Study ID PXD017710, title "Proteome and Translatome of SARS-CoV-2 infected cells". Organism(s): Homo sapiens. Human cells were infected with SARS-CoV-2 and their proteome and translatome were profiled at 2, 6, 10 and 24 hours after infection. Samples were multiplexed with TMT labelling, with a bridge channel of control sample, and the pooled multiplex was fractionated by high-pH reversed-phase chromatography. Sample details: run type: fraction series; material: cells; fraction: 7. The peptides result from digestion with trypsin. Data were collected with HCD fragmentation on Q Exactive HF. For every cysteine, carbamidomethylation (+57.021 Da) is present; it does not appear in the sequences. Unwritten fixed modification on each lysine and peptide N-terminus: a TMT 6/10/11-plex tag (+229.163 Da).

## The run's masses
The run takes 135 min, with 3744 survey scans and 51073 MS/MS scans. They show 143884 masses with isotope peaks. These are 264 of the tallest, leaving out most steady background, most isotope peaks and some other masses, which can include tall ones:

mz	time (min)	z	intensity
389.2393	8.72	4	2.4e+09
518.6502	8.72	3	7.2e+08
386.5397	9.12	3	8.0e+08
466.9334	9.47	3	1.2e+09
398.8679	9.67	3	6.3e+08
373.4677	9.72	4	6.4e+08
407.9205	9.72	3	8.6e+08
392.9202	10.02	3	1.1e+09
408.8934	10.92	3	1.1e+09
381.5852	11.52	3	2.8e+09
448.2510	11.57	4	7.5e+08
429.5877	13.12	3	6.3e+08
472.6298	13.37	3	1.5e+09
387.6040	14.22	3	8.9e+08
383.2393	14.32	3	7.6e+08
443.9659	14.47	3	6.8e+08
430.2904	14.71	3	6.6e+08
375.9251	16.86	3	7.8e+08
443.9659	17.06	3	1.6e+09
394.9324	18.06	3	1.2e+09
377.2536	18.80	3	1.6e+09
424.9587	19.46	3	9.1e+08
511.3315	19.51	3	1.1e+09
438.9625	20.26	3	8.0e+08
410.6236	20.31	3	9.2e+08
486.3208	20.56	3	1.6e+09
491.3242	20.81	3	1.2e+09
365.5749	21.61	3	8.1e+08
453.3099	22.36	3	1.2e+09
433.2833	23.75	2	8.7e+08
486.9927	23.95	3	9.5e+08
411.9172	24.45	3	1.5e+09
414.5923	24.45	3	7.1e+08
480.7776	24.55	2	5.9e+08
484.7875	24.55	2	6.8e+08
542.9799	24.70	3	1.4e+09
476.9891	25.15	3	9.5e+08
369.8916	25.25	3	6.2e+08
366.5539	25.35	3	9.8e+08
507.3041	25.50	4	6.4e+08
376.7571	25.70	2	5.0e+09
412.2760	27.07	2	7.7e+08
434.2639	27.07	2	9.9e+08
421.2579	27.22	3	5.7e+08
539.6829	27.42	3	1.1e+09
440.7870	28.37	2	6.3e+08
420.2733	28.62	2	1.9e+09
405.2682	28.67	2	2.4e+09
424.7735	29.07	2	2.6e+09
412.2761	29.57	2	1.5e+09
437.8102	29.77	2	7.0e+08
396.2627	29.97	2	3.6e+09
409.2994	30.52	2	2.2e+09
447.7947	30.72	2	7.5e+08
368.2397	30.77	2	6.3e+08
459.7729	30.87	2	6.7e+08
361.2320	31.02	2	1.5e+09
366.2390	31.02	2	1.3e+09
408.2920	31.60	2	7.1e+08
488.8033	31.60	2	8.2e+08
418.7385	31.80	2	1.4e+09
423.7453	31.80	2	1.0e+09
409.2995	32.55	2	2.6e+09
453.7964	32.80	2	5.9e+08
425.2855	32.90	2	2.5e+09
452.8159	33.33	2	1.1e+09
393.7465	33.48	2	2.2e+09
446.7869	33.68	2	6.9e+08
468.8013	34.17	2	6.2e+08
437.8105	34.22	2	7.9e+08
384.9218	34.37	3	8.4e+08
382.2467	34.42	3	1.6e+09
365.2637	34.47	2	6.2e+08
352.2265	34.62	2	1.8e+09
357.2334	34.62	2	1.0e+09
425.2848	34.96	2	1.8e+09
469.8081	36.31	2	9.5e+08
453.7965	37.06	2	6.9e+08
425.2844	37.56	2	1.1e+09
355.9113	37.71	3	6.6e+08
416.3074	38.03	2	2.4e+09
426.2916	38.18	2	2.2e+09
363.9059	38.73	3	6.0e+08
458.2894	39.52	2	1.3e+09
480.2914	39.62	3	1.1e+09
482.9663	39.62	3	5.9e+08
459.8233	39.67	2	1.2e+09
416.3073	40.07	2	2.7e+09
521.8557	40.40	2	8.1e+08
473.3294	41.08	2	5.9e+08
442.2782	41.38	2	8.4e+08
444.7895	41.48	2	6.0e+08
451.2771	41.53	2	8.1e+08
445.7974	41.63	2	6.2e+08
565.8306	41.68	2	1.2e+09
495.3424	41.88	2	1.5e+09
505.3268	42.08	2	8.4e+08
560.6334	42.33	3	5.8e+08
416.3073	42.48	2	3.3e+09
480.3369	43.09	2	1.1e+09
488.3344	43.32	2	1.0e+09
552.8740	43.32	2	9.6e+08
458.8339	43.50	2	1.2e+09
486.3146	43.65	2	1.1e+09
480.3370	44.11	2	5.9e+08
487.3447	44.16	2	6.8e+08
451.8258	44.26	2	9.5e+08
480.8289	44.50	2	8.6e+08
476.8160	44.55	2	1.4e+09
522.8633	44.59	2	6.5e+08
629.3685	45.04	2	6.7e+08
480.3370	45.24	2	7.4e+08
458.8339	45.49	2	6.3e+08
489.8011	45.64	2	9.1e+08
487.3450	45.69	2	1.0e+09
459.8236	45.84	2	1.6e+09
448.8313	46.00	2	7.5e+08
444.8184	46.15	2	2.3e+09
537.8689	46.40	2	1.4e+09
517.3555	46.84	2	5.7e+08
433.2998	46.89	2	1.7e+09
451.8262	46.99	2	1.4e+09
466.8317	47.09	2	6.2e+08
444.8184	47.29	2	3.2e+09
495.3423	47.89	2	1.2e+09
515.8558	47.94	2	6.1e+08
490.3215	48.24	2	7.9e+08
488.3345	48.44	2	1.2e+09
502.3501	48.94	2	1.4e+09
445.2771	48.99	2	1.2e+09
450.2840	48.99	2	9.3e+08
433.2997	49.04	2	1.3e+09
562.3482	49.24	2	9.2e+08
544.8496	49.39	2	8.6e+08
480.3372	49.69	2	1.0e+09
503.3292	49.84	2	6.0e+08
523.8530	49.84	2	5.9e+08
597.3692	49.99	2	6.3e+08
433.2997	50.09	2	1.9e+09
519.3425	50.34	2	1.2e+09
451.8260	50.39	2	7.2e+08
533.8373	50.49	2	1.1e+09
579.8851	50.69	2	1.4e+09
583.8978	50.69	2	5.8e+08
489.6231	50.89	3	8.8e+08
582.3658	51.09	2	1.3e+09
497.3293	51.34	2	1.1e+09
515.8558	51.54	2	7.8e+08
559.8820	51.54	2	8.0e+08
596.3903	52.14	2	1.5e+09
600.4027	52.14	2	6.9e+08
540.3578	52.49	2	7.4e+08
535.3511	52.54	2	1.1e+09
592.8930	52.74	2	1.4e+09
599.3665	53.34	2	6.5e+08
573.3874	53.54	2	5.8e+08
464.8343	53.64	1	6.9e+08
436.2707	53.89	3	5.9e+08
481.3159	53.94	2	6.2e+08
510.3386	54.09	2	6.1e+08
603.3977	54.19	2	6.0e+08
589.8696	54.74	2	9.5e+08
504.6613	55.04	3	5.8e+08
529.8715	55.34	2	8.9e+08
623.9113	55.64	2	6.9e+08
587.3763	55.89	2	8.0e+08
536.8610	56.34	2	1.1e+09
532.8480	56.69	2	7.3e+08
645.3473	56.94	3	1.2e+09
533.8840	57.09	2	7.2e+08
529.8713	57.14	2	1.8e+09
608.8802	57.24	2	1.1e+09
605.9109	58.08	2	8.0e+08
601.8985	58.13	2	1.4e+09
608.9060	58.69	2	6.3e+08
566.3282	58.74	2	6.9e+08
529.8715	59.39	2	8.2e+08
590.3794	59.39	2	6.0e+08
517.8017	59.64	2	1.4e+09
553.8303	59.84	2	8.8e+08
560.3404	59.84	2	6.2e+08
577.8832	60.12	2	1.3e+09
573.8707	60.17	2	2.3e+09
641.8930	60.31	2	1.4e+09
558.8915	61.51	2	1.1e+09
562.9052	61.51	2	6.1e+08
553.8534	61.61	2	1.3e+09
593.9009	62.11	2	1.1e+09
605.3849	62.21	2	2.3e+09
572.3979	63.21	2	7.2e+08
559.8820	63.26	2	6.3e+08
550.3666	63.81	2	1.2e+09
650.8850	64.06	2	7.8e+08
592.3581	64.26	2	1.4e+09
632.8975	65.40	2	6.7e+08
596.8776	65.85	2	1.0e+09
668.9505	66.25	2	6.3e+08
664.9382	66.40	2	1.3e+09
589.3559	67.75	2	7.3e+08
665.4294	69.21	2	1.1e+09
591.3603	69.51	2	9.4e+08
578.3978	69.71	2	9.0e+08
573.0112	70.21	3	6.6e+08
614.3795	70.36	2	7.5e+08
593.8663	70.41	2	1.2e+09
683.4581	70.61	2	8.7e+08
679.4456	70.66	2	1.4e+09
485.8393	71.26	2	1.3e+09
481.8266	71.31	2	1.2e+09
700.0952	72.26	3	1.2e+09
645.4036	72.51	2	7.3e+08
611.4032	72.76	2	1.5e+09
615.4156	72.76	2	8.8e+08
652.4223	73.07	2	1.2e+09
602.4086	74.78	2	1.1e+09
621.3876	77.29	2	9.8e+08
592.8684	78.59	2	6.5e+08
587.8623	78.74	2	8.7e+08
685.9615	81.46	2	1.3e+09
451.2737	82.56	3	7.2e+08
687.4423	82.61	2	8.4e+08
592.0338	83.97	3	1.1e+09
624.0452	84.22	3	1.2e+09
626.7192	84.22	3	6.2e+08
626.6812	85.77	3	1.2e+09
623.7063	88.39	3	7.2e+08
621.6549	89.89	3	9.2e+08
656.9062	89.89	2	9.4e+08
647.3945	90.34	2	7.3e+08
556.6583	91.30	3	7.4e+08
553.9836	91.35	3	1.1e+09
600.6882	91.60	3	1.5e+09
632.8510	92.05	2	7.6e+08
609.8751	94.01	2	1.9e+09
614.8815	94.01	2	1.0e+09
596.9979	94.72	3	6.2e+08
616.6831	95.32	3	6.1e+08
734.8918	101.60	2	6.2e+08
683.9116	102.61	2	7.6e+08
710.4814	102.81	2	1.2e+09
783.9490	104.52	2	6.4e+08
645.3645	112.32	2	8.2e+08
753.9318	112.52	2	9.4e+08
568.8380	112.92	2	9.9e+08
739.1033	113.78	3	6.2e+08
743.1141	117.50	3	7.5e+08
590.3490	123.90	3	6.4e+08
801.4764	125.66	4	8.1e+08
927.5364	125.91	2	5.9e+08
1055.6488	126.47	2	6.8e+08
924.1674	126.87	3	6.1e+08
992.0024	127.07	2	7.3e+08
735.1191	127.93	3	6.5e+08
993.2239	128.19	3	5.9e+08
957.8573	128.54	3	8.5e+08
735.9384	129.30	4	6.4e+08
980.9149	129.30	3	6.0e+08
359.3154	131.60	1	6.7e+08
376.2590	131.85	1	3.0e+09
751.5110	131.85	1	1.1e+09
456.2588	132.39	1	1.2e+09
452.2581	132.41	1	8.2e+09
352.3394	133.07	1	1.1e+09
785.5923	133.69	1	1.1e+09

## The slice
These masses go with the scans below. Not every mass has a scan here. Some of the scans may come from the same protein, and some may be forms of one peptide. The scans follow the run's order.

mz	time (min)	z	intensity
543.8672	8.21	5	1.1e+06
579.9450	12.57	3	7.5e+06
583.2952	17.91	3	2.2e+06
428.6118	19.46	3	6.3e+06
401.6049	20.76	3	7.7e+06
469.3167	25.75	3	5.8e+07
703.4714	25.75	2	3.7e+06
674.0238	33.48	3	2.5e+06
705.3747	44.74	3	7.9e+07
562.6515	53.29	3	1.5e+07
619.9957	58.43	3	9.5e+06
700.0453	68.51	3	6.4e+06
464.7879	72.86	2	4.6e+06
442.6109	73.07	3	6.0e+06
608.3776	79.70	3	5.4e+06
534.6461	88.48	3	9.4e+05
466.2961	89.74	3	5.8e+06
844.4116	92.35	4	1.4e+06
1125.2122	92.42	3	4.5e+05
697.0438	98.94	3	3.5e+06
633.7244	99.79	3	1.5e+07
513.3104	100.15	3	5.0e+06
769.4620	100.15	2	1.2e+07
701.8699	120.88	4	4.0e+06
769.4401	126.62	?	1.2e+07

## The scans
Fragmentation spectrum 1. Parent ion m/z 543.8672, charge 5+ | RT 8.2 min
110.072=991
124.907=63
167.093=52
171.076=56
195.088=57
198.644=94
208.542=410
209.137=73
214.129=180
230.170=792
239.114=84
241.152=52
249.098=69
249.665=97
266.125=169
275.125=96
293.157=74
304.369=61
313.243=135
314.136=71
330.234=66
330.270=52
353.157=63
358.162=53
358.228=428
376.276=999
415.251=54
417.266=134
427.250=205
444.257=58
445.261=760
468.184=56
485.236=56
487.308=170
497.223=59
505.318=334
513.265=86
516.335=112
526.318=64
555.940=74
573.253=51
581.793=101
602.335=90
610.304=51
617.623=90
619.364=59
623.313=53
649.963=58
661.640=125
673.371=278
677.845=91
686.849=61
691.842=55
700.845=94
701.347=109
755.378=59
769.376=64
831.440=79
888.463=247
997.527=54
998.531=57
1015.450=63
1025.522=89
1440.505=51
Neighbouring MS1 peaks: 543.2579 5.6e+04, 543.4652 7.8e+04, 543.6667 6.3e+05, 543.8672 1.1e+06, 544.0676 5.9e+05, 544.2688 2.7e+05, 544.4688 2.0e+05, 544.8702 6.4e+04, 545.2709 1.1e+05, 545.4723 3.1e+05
Top candidate: QSVEASGHHTHHQSDNNNEK via the M+1 peak (firm, 98%)
Source protein: DDB1- and CUL4-associated factor 6 (DCAF6, Q58WW2)
Ion assignments:
* 110.07 = immonium H
* 167.09 = int(GH-CO)
* 195.09 = int(GH)
* 230.17 = intact tag
* 239.11 = int(HT)
* 266.13 = int(HQ)
* 275.13 = int(HH)
* 330.23 = a1
* 353.16 = int(HQS)
* 358.23 = b1
* 376.28 = y1
* 417.27 = a2
* 427.25 = b2-H2O
* 445.26 = b2
* 468.18 = int(HQSD)
* 487.31 = y2-H2O
* 505.32 = y2
* 513.27 = b8^2
* 516.34 = a3
* 526.32 = b3-H2O
* 555.94 = b13^3
* 581.79 = b9^2
* 602.34 = y3-NH3
* 619.36 = y3
* 623.31 = b10-H2O^2
* 673.37 = b4
* 691.84 = b11-H2O^2
* 700.85 = b11^2
* 701.35 = b11^2 13C
* 769.38 = b12^2
* 831.44 = b6
* 888.46 = b7
* 997.53 = a8
* 998.53 = a8 13C
* 1025.52 = b8

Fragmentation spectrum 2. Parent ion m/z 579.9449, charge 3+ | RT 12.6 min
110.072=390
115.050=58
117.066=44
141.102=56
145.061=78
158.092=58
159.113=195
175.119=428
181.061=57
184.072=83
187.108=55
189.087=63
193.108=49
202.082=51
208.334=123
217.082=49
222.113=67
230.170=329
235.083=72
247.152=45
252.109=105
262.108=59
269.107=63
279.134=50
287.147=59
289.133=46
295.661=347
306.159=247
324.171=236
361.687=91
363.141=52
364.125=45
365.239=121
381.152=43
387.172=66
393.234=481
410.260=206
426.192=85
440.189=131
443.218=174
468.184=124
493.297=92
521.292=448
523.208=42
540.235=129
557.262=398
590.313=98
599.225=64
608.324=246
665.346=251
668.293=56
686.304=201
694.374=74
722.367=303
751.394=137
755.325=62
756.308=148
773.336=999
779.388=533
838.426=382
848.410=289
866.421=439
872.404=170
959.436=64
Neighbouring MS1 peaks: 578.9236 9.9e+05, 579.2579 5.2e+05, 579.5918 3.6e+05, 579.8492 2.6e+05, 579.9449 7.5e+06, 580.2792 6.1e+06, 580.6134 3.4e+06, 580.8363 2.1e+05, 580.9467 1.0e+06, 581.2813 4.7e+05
Top candidate: YQSGGGSVSENHMR (firm, 99%)
Source protein: Cytochrome P450 20A1 (CYP20A1, Q6UW02)
Ion assignments:
* 110.07 = immonium H
* 115.05 = int(GG)
* 117.07 = int(SG-CO)
* 145.06 = int(SG)
* 158.09 = y1-NH3
* 159.11 = int(SV-CO)
* 175.12 = y1
* 184.07 = int(SGG-H2O)
* 187.11 = int(SV)
* 189.09 = int(SE-CO)
* 202.08 = int(SGG)
* 217.08 = int(SE)
* 222.11 = y3^2
* 230.17 = intact tag
* 252.11 = int(NH)
* 269.11 = int(HM)
* 279.13 = y4^2
* 289.13 = y2-NH3
* 306.16 = y2
* 363.14 = int(ENH-H2O)
* 365.24 = a1
* 381.15 = int(ENH)
* 387.17 = y6^2
* 393.23 = b1
* 426.19 = y3-NH3
* 443.22 = y3
* 468.18 = int(SENH)
* 493.30 = a2
* 521.29 = b2
* 540.24 = y4-NH3
* 557.26 = y4
* 590.31 = b3-H2O
* 608.32 = b3
* 665.35 = b4
* 668.29 = y5-H2O
* 686.30 = y5
* 694.37 = a5
* 722.37 = b5
* 751.39 = a6
* 755.33 = y6-H2O
* 756.31 = y6-NH3
* 773.34 = y6
* 779.39 = b6
* 838.43 = a7
* 848.41 = b7-H2O
* 866.42 = b7
* 872.40 = y7
* 959.44 = y8

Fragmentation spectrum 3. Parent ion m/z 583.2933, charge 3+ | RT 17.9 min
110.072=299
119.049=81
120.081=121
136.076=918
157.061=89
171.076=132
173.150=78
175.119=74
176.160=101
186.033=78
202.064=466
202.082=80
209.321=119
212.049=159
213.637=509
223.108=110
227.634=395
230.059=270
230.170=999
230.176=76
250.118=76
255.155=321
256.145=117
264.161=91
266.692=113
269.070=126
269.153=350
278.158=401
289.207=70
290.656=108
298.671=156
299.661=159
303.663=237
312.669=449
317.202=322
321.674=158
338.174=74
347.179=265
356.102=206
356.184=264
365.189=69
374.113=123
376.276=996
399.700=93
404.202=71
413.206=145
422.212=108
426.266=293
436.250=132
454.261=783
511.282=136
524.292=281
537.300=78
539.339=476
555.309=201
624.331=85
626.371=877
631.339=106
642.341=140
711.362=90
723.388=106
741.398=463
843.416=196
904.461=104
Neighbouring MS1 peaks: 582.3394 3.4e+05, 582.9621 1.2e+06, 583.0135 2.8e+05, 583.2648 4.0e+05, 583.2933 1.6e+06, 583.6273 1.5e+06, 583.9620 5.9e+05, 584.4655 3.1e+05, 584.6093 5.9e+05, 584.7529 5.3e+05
Top candidate: SHTSSNYDSYK via the M+1 peak (good, 90%)
Source protein: Cyclin-dependent kinase 12 (CDK12, Q9NYV4)
Ion assignments:
* 110.07 = immonium H
* 136.08 = immonium Y
* 202.08 = int(SN)
* 227.63 = b2^2
* 230.17 = intact tag
* 269.15 = b3-H2O^2
* 278.16 = b3^2
* 289.21 = a1
* 312.67 = b4-H2O^2
* 317.20 = b1
* 321.67 = b4^2
* 356.18 = b5-H2O^2
* 365.19 = b5^2
* 376.28 = y1
* 413.21 = b6-H2O^2
* 422.21 = b6^2
* 426.27 = a2
* 436.25 = b2-H2O
* 454.26 = b2
* 537.30 = b3-H2O
* 539.34 = y2
* 555.31 = b3
* 624.33 = b4-H2O
* 626.37 = y3
* 642.34 = b4
* 711.36 = b5-H2O
* 723.39 = y4-H2O
* 741.40 = y4
* 843.42 = b6
* 904.46 = y5

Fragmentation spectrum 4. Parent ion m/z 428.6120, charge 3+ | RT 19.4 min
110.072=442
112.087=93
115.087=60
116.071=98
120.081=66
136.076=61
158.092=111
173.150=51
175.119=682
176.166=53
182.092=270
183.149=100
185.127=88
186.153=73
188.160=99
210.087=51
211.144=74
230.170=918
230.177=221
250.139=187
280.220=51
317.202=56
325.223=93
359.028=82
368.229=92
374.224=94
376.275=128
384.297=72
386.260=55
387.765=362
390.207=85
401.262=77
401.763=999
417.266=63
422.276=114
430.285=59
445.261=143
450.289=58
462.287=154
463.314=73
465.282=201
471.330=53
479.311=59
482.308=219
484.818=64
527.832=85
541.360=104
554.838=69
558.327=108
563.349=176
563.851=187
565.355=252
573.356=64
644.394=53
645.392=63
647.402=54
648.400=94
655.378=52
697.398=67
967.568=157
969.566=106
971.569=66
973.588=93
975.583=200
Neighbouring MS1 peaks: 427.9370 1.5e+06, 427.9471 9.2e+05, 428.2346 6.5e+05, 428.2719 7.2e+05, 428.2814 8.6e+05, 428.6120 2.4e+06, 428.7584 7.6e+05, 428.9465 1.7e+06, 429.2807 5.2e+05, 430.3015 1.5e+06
Top candidate: SGAKPPLR (firm, 99%)
Source protein: ER degradation-enhancing alpha-mannosidase-like protein 3 (EDEM3, Q9BZQ6)
Ion assignments:
* 112.09 = immonium R-NH3
* 158.09 = y1-NH3
* 175.12 = y1
* 230.17 = intact tag
* 317.20 = b1
* 368.23 = y3-NH3
* 374.22 = b2
* 401.76 = b4^2
* 417.27 = a3
* 445.26 = b3
* 450.29 = b5^2
* 465.28 = y4-NH3
* 482.31 = y4

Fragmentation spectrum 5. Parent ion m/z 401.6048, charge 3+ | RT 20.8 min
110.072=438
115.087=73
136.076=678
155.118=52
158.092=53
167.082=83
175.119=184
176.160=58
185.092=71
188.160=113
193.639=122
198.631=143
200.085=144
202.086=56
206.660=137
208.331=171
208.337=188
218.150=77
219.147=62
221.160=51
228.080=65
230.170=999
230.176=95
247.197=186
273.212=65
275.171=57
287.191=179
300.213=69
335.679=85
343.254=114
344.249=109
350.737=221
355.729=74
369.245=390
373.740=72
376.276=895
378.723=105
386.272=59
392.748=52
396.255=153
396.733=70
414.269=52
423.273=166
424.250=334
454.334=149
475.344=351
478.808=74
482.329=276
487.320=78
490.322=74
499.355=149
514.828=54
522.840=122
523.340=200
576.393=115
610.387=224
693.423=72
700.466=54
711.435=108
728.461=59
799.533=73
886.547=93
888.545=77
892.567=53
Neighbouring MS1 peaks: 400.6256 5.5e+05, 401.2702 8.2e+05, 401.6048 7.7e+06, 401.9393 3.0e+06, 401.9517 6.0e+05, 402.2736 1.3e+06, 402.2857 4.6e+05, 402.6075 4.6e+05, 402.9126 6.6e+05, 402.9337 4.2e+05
Top candidate: unknown

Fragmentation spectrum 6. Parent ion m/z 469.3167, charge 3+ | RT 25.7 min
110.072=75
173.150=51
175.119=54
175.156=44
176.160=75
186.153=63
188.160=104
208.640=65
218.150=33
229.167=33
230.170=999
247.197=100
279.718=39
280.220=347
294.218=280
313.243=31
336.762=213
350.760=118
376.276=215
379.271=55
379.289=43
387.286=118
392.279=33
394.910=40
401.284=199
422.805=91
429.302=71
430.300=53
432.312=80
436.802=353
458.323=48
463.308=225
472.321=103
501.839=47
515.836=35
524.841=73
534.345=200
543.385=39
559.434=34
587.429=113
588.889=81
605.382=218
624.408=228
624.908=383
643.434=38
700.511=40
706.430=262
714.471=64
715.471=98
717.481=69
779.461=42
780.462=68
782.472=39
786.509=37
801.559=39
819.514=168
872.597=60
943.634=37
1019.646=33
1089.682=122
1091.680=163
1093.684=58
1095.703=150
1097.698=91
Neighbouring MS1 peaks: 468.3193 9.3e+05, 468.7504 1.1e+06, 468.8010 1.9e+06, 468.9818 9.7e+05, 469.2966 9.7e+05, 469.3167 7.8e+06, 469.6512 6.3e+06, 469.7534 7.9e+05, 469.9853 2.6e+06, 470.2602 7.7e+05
Top candidate: KITAASK (firm, 99%)
Source protein: Large ribosomal subunit protein eL14 (RPL14, P50914) (or a close relative)
Ion assignments:
* 230.17 = intact tag
* 294.22 = b1^2
* 350.76 = b2^2
* 376.28 = y1
* 392.28 = b3-H2O^2
* 401.28 = b3^2
* 436.80 = b4^2
* 463.31 = y2
* 472.32 = b5^2
* 515.84 = b6^2
* 534.35 = y3
* 559.43 = a1
* 587.43 = b1
* 605.38 = y4
* 700.51 = b2
* 706.43 = y5
* 801.56 = b3
* 819.51 = y6
* 872.60 = b4
* 943.63 = b5

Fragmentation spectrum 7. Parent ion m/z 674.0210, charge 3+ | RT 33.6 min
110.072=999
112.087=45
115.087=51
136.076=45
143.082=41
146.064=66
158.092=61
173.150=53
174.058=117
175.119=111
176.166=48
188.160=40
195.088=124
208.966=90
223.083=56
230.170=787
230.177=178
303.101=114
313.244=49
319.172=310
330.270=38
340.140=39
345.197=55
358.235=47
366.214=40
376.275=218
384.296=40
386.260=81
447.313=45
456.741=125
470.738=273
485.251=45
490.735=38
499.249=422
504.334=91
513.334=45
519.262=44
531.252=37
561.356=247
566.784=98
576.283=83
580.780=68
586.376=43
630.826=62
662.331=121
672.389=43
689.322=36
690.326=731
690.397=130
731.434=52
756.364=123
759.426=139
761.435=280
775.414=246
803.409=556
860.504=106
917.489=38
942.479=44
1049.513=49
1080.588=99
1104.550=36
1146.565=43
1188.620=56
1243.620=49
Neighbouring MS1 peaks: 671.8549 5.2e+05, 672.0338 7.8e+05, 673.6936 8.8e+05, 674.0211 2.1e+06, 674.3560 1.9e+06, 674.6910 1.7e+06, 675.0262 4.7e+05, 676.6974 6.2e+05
Top candidate: DSSGNLHGYVAEGGAK (firm, 99%)
Source protein: Aldehyde dehydrogenase family 16 member A1 (ALDH16A1, Q8IZ83)
Ion assignments:
* 110.07 = immonium H
* 136.08 = immonium Y
* 195.09 = int(HG)
* 230.17 = intact tag
* 345.20 = b1
* 376.28 = y1
* 447.31 = y2
* 470.74 = b7^2
* 490.74 = b8-NH3^2
* 499.25 = b8^2
* 504.33 = y3
* 519.26 = b3
* 561.36 = y4
* 576.28 = b4
* 580.78 = b9^2
* 662.33 = a5
* 672.39 = y5-H2O
* 690.33 = b5
* 690.40 = y5
* 761.44 = y6
* 775.41 = a6
* 803.41 = b6
* 860.50 = y7
* 1080.59 = y9

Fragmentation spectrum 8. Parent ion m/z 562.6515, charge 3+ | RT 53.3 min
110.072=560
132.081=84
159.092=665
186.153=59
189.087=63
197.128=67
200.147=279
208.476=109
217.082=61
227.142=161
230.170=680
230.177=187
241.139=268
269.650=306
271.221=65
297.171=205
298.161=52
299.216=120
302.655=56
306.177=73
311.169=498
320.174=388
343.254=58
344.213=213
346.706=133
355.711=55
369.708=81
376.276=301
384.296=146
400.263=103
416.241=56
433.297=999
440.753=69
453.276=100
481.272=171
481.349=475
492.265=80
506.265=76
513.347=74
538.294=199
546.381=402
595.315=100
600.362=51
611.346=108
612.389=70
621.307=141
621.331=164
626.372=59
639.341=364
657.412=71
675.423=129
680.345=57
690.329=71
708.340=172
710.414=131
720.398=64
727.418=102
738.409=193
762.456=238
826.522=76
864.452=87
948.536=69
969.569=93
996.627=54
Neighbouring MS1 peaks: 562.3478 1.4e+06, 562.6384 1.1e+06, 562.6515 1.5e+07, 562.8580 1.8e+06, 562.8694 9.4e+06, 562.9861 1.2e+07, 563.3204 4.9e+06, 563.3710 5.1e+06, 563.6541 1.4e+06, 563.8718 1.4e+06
Top candidate: NHGTVWSEIGK (firm, 99%)
Source protein: Cytochrome P450 20A1 (CYP20A1, Q6UW02)
Ion assignments:
* 110.07 = immonium H
* 159.09 = immonium W
* 189.09 = int(SE-CO)
* 217.08 = int(SE)
* 230.17 = intact tag
* 241.14 = b2^2
* 269.65 = b3^2
* 311.17 = b4-H2O^2
* 320.17 = b4^2
* 344.21 = b1
* 369.71 = b5^2
* 376.28 = y1
* 433.30 = y2
* 453.28 = a2
* 481.27 = b2
* 506.27 = b7^2
* 538.29 = b3
* 546.38 = y3
* 611.35 = a4
* 621.33 = b4-H2O
* 639.34 = b4
* 657.41 = y4-H2O
* 675.42 = y4
* 710.41 = a5
* 720.40 = b5-H2O
* 738.41 = b5
* 762.46 = y5
* 948.54 = y6

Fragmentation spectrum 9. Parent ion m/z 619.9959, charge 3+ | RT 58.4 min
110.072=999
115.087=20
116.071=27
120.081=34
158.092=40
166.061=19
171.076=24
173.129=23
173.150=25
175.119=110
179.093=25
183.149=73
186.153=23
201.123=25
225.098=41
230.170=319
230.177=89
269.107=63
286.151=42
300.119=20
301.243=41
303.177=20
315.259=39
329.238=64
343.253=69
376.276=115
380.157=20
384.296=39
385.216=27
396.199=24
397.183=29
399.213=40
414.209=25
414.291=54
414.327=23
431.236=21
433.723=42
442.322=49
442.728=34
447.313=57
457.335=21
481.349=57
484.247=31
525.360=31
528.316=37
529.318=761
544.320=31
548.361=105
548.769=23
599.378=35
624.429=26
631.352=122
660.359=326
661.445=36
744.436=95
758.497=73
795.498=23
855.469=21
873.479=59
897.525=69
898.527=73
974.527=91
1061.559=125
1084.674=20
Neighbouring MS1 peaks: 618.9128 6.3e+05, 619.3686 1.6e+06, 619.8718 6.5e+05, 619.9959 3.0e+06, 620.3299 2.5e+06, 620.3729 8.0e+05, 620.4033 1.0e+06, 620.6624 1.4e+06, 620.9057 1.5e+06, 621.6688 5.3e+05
Top candidate: LADMHSTEISLQQR (firm, 99%)
Source protein: Nuclear pore complex protein Nup155 (NUP155, O75694)
Ion assignments:
* 110.07 = immonium H
* 158.09 = y1-NH3
* 173.13 = int(IS-CO)
* 175.12 = y1
* 201.12 = int(IS)
* 225.10 = int(HS)
* 230.17 = intact tag
* 269.11 = int(MH)
* 286.15 = y2-NH3
* 303.18 = y2
* 315.26 = a1
* 343.25 = b1
* 399.21 = b5^2
* 414.21 = y3-NH3
* 414.29 = b2
* 431.24 = y3
* 433.72 = b6-H2O^2
* 442.73 = b6^2
* 484.25 = b7-H2O^2
* 529.32 = b3
* 544.32 = y4
* 548.77 = b8-H2O^2
* 631.35 = y5
* 660.36 = b4
* 744.44 = y6
* 855.47 = y7-H2O
* 873.48 = y7
* 974.53 = y8
* 1061.56 = y9

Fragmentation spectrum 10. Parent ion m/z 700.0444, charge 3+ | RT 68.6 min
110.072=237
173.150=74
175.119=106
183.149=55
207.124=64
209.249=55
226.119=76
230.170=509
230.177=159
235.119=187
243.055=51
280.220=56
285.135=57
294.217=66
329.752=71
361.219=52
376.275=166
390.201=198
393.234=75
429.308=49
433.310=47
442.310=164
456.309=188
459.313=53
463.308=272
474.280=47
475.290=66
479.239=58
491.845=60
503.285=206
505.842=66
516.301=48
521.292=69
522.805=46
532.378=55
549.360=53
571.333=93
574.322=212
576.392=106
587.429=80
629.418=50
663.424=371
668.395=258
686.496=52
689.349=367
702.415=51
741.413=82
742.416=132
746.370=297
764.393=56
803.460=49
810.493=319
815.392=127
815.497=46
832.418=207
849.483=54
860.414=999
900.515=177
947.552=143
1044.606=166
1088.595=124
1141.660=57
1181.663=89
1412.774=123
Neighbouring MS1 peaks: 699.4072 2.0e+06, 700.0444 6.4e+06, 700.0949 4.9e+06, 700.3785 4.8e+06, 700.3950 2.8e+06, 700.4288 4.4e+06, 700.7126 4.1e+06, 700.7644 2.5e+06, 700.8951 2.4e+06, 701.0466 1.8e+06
Top candidate: CLADGNPPPHFSISK (firm, 99%)
Source protein: Cell surface glycoprotein MUC18 (MCAM, P43121)
Ion assignments:
* 110.07 = immonium H
* 207.12 = int(PH-CO)
* 230.17 = intact tag
* 235.12 = int(PH)
* 285.14 = int(HF)
* 376.28 = y1
* 390.20 = b1
* 463.31 = y2
* 474.28 = y6^2
* 475.29 = a2
* 479.24 = int(PPHF)
* 503.29 = b2
* 522.81 = y7^2
* 571.33 = y8^2
* 574.32 = b3
* 576.39 = y3
* 663.42 = y4
* 689.35 = b4
* 746.37 = b5
* 810.49 = y5
* 832.42 = a6
* 860.41 = b6
* 947.55 = y6
* 1044.61 = y7
* 1141.66 = y8
Probably co-isolated: KVPQVSTPTLVEVSR (3+), giving y1 175.12, y3 361.22, b2 686.50, y6 702.42, y7 803.46, y8 900.52, y10 1088.60, y13 1412.77

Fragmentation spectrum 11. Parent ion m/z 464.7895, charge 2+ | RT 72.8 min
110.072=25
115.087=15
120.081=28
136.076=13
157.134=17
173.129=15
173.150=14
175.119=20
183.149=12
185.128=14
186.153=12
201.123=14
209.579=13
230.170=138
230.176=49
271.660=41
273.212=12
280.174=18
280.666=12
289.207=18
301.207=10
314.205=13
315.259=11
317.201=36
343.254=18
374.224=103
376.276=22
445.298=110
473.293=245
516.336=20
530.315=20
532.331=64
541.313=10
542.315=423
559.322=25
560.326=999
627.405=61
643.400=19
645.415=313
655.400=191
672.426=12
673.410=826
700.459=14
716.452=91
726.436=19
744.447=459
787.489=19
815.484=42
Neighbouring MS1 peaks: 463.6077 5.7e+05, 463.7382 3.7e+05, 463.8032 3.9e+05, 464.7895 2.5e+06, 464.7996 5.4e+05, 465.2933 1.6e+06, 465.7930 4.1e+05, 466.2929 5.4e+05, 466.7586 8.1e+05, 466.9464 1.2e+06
Top candidate: no confident match

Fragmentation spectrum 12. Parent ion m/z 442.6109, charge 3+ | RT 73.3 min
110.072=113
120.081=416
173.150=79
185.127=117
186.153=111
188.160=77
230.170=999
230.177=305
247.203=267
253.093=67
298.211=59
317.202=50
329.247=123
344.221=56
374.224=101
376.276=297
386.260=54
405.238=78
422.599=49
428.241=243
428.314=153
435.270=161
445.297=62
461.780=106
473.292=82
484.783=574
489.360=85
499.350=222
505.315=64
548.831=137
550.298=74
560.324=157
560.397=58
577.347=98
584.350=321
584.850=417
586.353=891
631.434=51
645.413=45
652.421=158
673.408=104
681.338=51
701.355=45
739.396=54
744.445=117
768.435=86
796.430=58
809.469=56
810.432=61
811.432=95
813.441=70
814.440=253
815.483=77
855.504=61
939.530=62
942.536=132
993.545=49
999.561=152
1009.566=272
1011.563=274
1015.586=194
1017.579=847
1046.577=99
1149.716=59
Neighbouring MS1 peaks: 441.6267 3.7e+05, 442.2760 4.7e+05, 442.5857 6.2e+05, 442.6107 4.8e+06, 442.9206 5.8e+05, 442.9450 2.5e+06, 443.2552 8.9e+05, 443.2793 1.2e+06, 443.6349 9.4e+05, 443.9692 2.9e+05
Top candidate: SRSPHRK (fair, 80%) / another sequence or form (speculative, 20%)
Source protein: Cyclin-dependent kinase 12 (CDK12, Q9NYV4), if the peptide is right
Ion assignments:
* 110.07 = immonium H
* 230.17 = intact tag
* 317.20 = b1
* 376.28 = y1
* 505.32 = y6^2
* 560.32 = b3
* 652.42 = y3-NH3

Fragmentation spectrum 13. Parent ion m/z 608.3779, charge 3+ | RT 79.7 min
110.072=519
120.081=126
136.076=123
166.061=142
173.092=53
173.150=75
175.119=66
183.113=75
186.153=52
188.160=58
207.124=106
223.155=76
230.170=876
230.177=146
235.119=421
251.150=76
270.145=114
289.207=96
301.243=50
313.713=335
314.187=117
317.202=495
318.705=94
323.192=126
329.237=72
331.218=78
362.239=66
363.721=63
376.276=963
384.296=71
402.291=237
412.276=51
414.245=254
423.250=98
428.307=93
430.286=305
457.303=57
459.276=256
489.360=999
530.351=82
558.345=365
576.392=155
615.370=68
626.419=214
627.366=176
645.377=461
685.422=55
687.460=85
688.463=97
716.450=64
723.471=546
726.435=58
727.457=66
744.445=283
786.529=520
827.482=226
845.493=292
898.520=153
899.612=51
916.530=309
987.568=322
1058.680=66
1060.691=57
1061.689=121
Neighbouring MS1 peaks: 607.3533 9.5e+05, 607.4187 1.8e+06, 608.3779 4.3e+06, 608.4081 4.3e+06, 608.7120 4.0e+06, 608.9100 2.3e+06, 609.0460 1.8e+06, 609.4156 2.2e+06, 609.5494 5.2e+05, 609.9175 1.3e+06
Top candidate: TQVSVTAAIPHLK (firm, 99%)
Source protein: Cyclin-dependent kinase 12 (CDK12, Q9NYV4)
Ion assignments:
* 110.07 = immonium H
* 173.09 = int(TA)
* 207.12 = int(PH-CO)
* 223.16 = int(HL-CO)
* 230.17 = intact tag
* 235.12 = int(PH)
* 251.15 = int(HL)
* 313.71 = y3^2
* 331.22 = b1
* 362.24 = y4^2
* 376.28 = y1
* 459.28 = b2
* 489.36 = y2
* 530.35 = a3
* 558.35 = b3
* 626.42 = y3
* 627.37 = b4-H2O
* 645.38 = b4
* 716.45 = a5
* 723.47 = y4
* 726.44 = b5-H2O
* 744.45 = b5
* 827.48 = b6-H2O
* 845.49 = b6
* 898.52 = b7-H2O
* 916.53 = b7
* 987.57 = b8
Probably co-isolated: SIPLSIK (2+), giving b2 430.29, y3 576.39, b5 727.46, y5 786.53, y6 899.61

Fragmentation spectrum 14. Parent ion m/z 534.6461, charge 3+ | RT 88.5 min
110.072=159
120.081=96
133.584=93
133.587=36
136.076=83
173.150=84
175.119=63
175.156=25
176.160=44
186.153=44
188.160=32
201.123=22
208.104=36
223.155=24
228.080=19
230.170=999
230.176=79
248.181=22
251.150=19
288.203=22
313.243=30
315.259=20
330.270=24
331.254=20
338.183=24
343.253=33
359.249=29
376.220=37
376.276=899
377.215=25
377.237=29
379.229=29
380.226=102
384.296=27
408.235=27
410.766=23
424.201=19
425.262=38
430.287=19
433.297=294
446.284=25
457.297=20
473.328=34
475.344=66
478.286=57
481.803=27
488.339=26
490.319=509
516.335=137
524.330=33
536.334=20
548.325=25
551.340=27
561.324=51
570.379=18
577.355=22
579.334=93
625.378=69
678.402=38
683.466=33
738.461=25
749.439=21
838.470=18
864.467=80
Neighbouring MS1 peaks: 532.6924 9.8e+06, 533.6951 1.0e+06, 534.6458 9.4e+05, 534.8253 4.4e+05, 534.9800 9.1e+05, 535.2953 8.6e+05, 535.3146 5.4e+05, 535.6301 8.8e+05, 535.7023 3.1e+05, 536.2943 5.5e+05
Top candidate: FTTVADITVHIR (firm, 99%)
Source protein: Protocadherin Fat 1 (FAT1, Q14517)
Ion assignments:
* 110.07 = immonium H
* 120.08 = immonium F
* 175.12 = y1
* 230.17 = intact tag
* 288.20 = y2
* 377.24 = b1
* 408.24 = y3-NH3
* 425.26 = y3
* 478.29 = b2
* 524.33 = y4
* 551.34 = a3
* 561.32 = b3-H2O
* 579.33 = b3
* 625.38 = y5
* 678.40 = b4
* 738.46 = y6
* 749.44 = b5
* 864.47 = b6

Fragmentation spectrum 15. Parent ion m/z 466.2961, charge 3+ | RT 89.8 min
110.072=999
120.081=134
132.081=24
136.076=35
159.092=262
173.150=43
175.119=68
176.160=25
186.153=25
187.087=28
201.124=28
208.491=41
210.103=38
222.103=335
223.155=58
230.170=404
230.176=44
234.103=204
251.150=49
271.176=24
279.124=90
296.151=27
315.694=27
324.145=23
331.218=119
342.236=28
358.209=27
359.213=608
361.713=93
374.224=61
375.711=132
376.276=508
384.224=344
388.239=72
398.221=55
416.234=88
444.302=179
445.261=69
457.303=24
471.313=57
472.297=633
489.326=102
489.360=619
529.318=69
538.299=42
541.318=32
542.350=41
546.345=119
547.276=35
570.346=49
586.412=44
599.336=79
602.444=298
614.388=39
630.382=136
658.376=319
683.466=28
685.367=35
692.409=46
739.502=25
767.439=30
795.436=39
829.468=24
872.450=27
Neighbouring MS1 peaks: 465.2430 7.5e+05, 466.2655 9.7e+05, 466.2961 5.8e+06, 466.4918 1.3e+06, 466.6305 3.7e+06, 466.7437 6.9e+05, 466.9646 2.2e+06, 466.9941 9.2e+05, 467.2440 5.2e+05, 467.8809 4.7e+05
Top candidate: EIWHLLK (firm, 99%)
Source protein: Inhibitor of nuclear factor kappa-B kinase subunit alpha (CHUK, O15111)
Ion assignments:
* 110.07 = immonium H
* 159.09 = immonium W
* 223.16 = int(HL-CO)
* 230.17 = intact tag
* 251.15 = int(HL)
* 296.15 = int(WH-CO)
* 324.15 = int(WH)
* 331.22 = a1
* 359.21 = b1
* 376.28 = y1
* 398.22 = b4^2
* 444.30 = a2
* 472.30 = b2
* 489.36 = y2
* 602.44 = y3
* 630.38 = a3
* 658.38 = b3
* 739.50 = y4
* 767.44 = a4
* 795.44 = b4

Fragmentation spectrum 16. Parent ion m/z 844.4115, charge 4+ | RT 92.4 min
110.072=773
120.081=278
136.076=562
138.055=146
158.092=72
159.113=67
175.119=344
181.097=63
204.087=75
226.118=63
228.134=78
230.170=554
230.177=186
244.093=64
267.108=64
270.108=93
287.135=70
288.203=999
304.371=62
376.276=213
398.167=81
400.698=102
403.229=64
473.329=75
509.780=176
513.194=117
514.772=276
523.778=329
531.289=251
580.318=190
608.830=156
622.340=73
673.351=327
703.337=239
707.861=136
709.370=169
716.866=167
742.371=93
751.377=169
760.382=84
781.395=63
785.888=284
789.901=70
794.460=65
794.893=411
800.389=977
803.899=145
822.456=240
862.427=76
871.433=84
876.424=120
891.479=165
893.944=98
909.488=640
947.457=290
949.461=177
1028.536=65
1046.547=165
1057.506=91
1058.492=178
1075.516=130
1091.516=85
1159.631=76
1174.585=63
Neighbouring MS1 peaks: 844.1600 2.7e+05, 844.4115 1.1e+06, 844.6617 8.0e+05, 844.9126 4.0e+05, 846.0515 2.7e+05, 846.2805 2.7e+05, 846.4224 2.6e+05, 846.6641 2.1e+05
Top candidate: TFSGSLSHLGESSSYQGTGSVQFPGDQDLR via the M+1 peak (firm, 99%)
Source protein: Cyclin-dependent kinase 12 (CDK12, Q9NYV4)
Ion assignments:
* 110.07 = immonium H
* 120.08 = immonium F
* 136.08 = immonium Y
* 158.09 = y1-NH3
* 175.12 = y1
* 228.13 = int(VQ)
* 230.17 = intact tag
* 244.09 = int(DQ)
* 270.11 = int(PGD)
* 287.14 = int(QGT)
* 288.20 = y2
* 398.17 = int(PGDQ)
* 400.70 = y7^2
* 403.23 = y3
* 513.19 = int(PGDQD)
* 514.77 = b8-H2O^2
* 523.78 = b8^2
* 531.29 = y4
* 580.32 = b9^2
* 608.83 = b10^2
* 622.34 = b4
* 673.35 = b11^2
* 703.34 = y6
* 707.86 = b12-H2O^2
* 709.37 = b5
* 716.87 = b12^2
* 751.38 = b13-H2O^2
* 760.38 = b13^2
* 794.46 = a6
* 794.89 = b14-H2O^2
* 800.39 = y7
* 803.90 = b14^2
* 822.46 = b6
* 876.42 = b15-H2O^2
* 891.48 = b7-H2O
* 909.49 = b7
* 947.46 = y8
* 949.46 = b16^2
* 1028.54 = b8-H2O
* 1046.55 = b8
* 1057.51 = y9-H2O
* 1058.49 = y9-NH3
* 1075.52 = y9
* 1091.52 = b20-H2O^2
* 1159.63 = b9
* 1174.59 = y10

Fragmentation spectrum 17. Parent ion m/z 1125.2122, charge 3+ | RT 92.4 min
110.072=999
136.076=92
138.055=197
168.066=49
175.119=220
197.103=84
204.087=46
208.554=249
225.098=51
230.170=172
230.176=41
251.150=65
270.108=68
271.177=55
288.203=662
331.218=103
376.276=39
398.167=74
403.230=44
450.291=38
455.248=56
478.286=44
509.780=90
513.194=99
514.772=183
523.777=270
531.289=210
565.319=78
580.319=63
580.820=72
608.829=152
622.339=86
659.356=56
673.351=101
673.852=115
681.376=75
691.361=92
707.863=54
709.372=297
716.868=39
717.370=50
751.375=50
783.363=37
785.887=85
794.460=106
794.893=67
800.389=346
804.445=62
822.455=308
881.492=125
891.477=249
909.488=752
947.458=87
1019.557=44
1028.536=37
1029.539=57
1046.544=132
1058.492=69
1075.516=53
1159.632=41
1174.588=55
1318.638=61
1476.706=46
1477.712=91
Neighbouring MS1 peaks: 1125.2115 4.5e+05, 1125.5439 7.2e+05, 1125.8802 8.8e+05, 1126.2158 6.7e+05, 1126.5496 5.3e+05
Top candidate: TFSGSLSHLGESSSYQGTGSVQFPGDQDLR (firm, 99%)
Source protein: Cyclin-dependent kinase 12 (CDK12, Q9NYV4)
Ion assignments:
* 110.07 = immonium H
* 136.08 = immonium Y
* 175.12 = y1
* 197.10 = int(SH-CO)
* 225.10 = int(SH)
* 230.17 = intact tag
* 251.15 = int(HL)
* 270.11 = int(PGD)
* 271.18 = y2-NH3
* 288.20 = y2
* 331.22 = b1
* 398.17 = int(PGDQ)
* 403.23 = y3
* 450.29 = a2
* 478.29 = b2
* 513.19 = int(PGDQD)
* 514.77 = b8-H2O^2
* 523.78 = b8^2
* 531.29 = y4
* 565.32 = b3
* 580.32 = b9^2
* 580.82 = b9^2 13C
* 608.83 = b10^2
* 622.34 = b4
* 673.35 = b11^2
* 673.85 = b11^2 13C
* 681.38 = a5
* 691.36 = b5-H2O
* 707.86 = b12-H2O^2
* 709.37 = b5
* 716.87 = b12^2
* 717.37 = b12^2 13C
* 751.38 = b13-H2O^2
* 783.36 = y7-NH3
* 794.46 = a6
* 794.89 = b14-H2O^2
* 800.39 = y7
* 804.45 = b6-H2O
* 822.46 = b6
* 881.49 = a7
* 891.48 = b7-H2O
* 909.49 = b7
* 947.46 = y8
* 1028.54 = b8-H2O
* 1046.54 = b8
* 1058.49 = y9-NH3
* 1075.52 = y9
* 1159.63 = b9
* 1174.59 = y10
* 1318.64 = y12
* 1476.71 = y14

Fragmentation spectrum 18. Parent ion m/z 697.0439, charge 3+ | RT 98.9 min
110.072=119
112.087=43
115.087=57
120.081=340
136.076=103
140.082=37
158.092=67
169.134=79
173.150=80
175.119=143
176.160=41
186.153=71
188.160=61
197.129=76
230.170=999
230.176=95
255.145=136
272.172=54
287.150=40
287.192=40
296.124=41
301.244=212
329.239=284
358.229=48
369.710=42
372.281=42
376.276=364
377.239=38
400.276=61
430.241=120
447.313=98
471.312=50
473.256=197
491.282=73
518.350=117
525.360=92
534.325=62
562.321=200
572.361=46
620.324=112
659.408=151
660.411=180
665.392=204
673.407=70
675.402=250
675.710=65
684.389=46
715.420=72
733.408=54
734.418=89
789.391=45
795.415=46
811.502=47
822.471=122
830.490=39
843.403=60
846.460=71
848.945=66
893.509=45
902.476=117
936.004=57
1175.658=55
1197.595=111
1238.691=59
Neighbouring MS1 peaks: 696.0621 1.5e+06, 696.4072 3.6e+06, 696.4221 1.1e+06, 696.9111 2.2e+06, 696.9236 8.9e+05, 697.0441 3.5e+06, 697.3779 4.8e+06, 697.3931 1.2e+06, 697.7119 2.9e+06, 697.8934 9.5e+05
Top candidate: VPVFRPM[Oxidation]DLMVEASPR (good, 90%)
Source protein: Serine/threonine-protein phosphatase 2A 55 kDa regulatory subunit B alpha isoform (PPP2R2A, P63151)
Ion assignments:
* 112.09 = immonium R-NH3
* 120.08 = immonium F
* 158.09 = y1-NH3
* 175.12 = y1
* 230.17 = intact tag
* 255.15 = y2-NH3
* 272.17 = y2
* 301.24 = a1
* 329.24 = b1
* 430.24 = y4
* 525.36 = b3
* 675.71 = prec-CH4SO^3
* 789.39 = y7
* 811.50 = b5-NH3
* 902.48 = y8
* 1197.60 = y11-CH4SO
Probably co-isolated: FNALFAQGNYSEAAK (3+), giving y1 376.28, y2 447.31, b2 491.28, y3 518.35, b3 562.32, b4 675.40, b5 822.47, b6 893.51

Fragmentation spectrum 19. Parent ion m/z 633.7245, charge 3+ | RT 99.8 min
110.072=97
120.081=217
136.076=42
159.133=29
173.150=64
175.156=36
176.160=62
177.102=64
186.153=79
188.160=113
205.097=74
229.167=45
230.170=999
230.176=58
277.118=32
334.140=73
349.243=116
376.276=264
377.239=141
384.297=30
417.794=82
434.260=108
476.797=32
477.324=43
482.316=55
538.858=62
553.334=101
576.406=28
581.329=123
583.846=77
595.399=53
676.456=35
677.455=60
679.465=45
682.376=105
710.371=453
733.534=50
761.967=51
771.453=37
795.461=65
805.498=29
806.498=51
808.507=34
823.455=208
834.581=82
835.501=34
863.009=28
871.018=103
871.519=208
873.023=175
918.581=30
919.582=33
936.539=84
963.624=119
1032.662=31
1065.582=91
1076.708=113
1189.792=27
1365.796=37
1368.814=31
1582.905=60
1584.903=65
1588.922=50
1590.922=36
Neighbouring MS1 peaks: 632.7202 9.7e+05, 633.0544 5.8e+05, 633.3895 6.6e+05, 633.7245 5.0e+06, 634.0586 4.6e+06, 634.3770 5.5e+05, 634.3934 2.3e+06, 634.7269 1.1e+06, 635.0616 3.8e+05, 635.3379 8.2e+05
Top candidate: FGFEIIETKK (firm, 99%)
Source protein: N-alpha-acetyltransferase 50 (NAA50, Q9GZZ1)
Ion assignments:
* 120.08 = immonium F
* 177.10 = int(GF-CO)
* 205.10 = int(GF)
* 230.17 = intact tag
* 277.12 = int(FE)
* 334.14 = int(GFE)
* 349.24 = a1
* 376.28 = y1
* 377.24 = b1
* 417.79 = y3^2
* 434.26 = b2
* 482.32 = y4^2
* 538.86 = y5^2
* 553.33 = a3
* 581.33 = b3
* 595.40 = y6^2
* 682.38 = a4
* 710.37 = b4
* 733.53 = y2
* 761.97 = y9^2
* 795.46 = a5
* 823.46 = b5
* 834.58 = y3
* 936.54 = b6
* 963.62 = y4
* 1065.58 = b7
* 1076.71 = y5
* 1189.79 = y6

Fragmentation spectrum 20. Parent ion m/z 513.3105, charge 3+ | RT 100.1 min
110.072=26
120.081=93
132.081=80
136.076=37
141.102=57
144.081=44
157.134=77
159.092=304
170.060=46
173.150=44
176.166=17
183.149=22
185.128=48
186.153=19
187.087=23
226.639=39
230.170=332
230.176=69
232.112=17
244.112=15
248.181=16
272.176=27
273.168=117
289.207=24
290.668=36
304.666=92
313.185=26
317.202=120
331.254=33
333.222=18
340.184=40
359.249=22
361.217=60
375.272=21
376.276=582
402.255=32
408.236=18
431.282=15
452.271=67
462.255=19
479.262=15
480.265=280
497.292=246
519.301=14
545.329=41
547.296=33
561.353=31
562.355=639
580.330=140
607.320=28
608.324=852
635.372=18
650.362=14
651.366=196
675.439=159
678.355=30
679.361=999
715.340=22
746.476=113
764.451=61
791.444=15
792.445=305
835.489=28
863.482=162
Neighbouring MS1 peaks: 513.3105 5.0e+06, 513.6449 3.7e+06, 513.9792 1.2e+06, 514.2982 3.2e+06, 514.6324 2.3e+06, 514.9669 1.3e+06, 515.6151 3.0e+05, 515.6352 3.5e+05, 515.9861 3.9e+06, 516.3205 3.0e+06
Top candidate: SYQALALWK (firm, 99%)
Source protein: Nuclear pore complex protein Nup155 (NUP155, O75694)
Ion assignments:
* 136.08 = immonium Y
* 157.13 = int(AL-CO)
* 159.09 = immonium W
* 185.13 = int(AL)
* 230.17 = intact tag
* 273.17 = y2-NH3^2
* 289.21 = a1
* 313.19 = int(QAL)
* 317.20 = b1
* 359.25 = y1-NH3
* 376.28 = y1
* 452.27 = a2
* 462.26 = b2-H2O
* 480.27 = b2
* 545.33 = y2-NH3
* 562.36 = y2
* 580.33 = a3
* 608.32 = b3
* 651.37 = a4
* 675.44 = y3
* 679.36 = b4
* 746.48 = y4
* 764.45 = a5
* 792.45 = b5
* 835.49 = a6
* 863.48 = b6

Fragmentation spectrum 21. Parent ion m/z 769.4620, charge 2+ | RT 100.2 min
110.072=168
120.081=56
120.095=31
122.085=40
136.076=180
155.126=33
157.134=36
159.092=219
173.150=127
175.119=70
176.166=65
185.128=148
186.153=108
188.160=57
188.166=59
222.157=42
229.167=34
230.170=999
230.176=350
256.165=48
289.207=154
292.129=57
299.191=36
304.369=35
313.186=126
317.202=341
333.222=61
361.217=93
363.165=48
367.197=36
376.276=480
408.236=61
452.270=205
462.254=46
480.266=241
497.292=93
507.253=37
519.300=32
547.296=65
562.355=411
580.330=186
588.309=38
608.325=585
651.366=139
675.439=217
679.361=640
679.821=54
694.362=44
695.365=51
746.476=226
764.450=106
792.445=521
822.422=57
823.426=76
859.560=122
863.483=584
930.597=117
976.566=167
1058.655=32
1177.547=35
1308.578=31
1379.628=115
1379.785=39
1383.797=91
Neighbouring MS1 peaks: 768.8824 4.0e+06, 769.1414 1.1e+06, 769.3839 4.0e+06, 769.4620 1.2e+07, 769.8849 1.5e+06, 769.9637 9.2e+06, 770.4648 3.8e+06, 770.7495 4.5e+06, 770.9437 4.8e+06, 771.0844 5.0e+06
The same neutral mass as scan 20, in a different charge state and at about the same time. Shared peaks include scan 20's b3, b4, b5, b6, y1, y2, y3 and y4.
Top candidate: SYQALALWK (firm, 99%)
Source protein: Nuclear pore complex protein Nup155 (NUP155, O75694)
Ion assignments:
* 136.08 = immonium Y
* 157.13 = int(AL-CO)
* 159.09 = immonium W
* 185.13 = int(AL)
* 230.17 = intact tag
* 256.17 = int(ALA)
* 289.21 = a1
* 292.13 = int(YQ)
* 313.19 = int(QAL)
* 317.20 = b1
* 363.17 = int(YQA)
* 376.28 = y1
* 452.27 = a2
* 462.25 = b2-H2O
* 480.27 = b2
* 562.36 = y2
* 580.33 = a3
* 608.33 = b3
* 651.37 = a4
* 675.44 = y3
* 679.36 = b4
* 746.48 = y4
* 764.45 = a5
* 792.45 = b5
* 859.56 = y5
* 863.48 = b6
* 930.60 = y6
* 976.57 = b7
* 1058.66 = y7

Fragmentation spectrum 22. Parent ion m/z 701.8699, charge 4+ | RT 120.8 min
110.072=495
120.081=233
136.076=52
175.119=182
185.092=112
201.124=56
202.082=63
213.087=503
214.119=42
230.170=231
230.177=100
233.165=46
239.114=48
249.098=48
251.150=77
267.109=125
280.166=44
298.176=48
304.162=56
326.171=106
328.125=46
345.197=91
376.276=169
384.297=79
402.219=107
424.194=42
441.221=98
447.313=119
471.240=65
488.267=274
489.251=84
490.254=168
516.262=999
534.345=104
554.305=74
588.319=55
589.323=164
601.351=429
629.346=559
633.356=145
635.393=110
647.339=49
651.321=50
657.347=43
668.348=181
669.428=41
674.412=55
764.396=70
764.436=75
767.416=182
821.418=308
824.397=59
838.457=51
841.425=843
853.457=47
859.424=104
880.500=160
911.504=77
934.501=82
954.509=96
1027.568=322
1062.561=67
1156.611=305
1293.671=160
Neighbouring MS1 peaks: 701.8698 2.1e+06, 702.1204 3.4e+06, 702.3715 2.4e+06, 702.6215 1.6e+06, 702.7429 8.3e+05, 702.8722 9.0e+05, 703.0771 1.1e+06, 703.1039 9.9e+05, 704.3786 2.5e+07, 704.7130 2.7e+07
Top candidate: DGNLPDIVNSGSLHEFLVNLHER (firm, 99%)
Source protein: Cytochrome P450 20A1 (CYP20A1, Q6UW02)
Ion assignments:
* 110.07 = immonium H
* 120.08 = immonium F
* 175.12 = y1
* 185.09 = int(PD-CO)
* 201.12 = int(SL)
* 202.08 = int(NS)
* 213.09 = int(PD)
* 214.12 = int(VN)
* 230.17 = intact tag
* 239.11 = int(HE-CO)
* 249.10 = int(HE-H2O)
* 251.15 = int(LH)
* 267.11 = int(HE)
* 304.16 = y2
* 326.17 = int(LPD)
* 345.20 = b1
* 402.22 = b2
* 424.19 = y3-NH3
* 441.22 = y3
* 488.27 = a3
* 516.26 = b3
* 554.31 = y4
* 601.35 = a4
* 629.35 = b4
* 647.34 = y10^2
* 651.32 = y5-NH3
* 668.35 = y5
* 767.42 = y6
* 824.40 = b6-NH3
* 841.43 = b6
* 880.50 = y7
* 954.51 = b7
* 1027.57 = y8
* 1156.61 = y9
* 1293.67 = y10

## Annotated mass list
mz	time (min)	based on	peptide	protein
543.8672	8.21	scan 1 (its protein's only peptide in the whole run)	QSVEASGHHTHHQSDNNNEK via the M+1 peak	DCAF6 (rests on one peptide)
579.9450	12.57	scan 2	YQSGGGSVSENHMR	CYP20A1
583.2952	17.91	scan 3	SHTSSNYDSYK via the M+1 peak	CDK12
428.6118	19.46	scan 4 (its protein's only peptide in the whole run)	SGAKPPLR	EDEM3 (rests on one peptide)
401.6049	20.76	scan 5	unassigned	-
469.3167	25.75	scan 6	KITAASK	RPL14 (or a close relative)
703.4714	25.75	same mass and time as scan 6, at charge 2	KITAASK	RPL14 (or a close relative)
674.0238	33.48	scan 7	DSSGNLHGYVAEGGAK	ALDH16A1
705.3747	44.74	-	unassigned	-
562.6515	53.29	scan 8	NHGTVWSEIGK	CYP20A1
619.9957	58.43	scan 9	LADMHSTEISLQQR	NUP155
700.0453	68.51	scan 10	CLADGNPPPHFSISK	MCAM
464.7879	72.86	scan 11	unassigned	-
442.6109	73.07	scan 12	SRSPHRK (uncertain)	CDK12, if the peptide is right
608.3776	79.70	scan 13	TQVSVTAAIPHLK	CDK12
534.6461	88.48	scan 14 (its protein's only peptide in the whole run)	FTTVADITVHIR	FAT1 (rests on one peptide)
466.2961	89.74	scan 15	EIWHLLK	CHUK
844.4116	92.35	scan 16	TFSGSLSHLGESSSYQGTGSVQFPGDQDLR via the M+1 peak	CDK12
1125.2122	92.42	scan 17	TFSGSLSHLGESSSYQGTGSVQFPGDQDLR	CDK12
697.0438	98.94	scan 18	VPVFRPM[Oxidation]DLMVEASPR	PPP2R2A
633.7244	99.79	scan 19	FGFEIIETKK	NAA50
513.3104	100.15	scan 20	SYQALALWK	NUP155
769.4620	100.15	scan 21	SYQALALWK	NUP155
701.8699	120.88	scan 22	DGNLPDIVNSGSLHEFLVNLHER	CYP20A1
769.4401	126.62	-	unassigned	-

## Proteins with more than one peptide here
- Scans 2, 8 and 22: 3 peptides of Cytochrome P450 20A1 (CYP20A1, Q6UW02). These scans cover residues 42-64, 110-123 and 197-207 of its 462 residues.
- Scans 3, 13, 16 and 17: 3 peptides of Cyclin-dependent kinase 12 (CDK12, Q9NYV4). These scans cover residues 253-263, 611-623 and 1375-1404 of its 1490 residues. Scan 12 may belong here too.
- Scans 9, 20 and 21: 2 peptides of Nuclear pore complex protein Nup155 (NUP155, O75694). These scans cover residues 788-796 and 1101-1114 of its 1391 residues.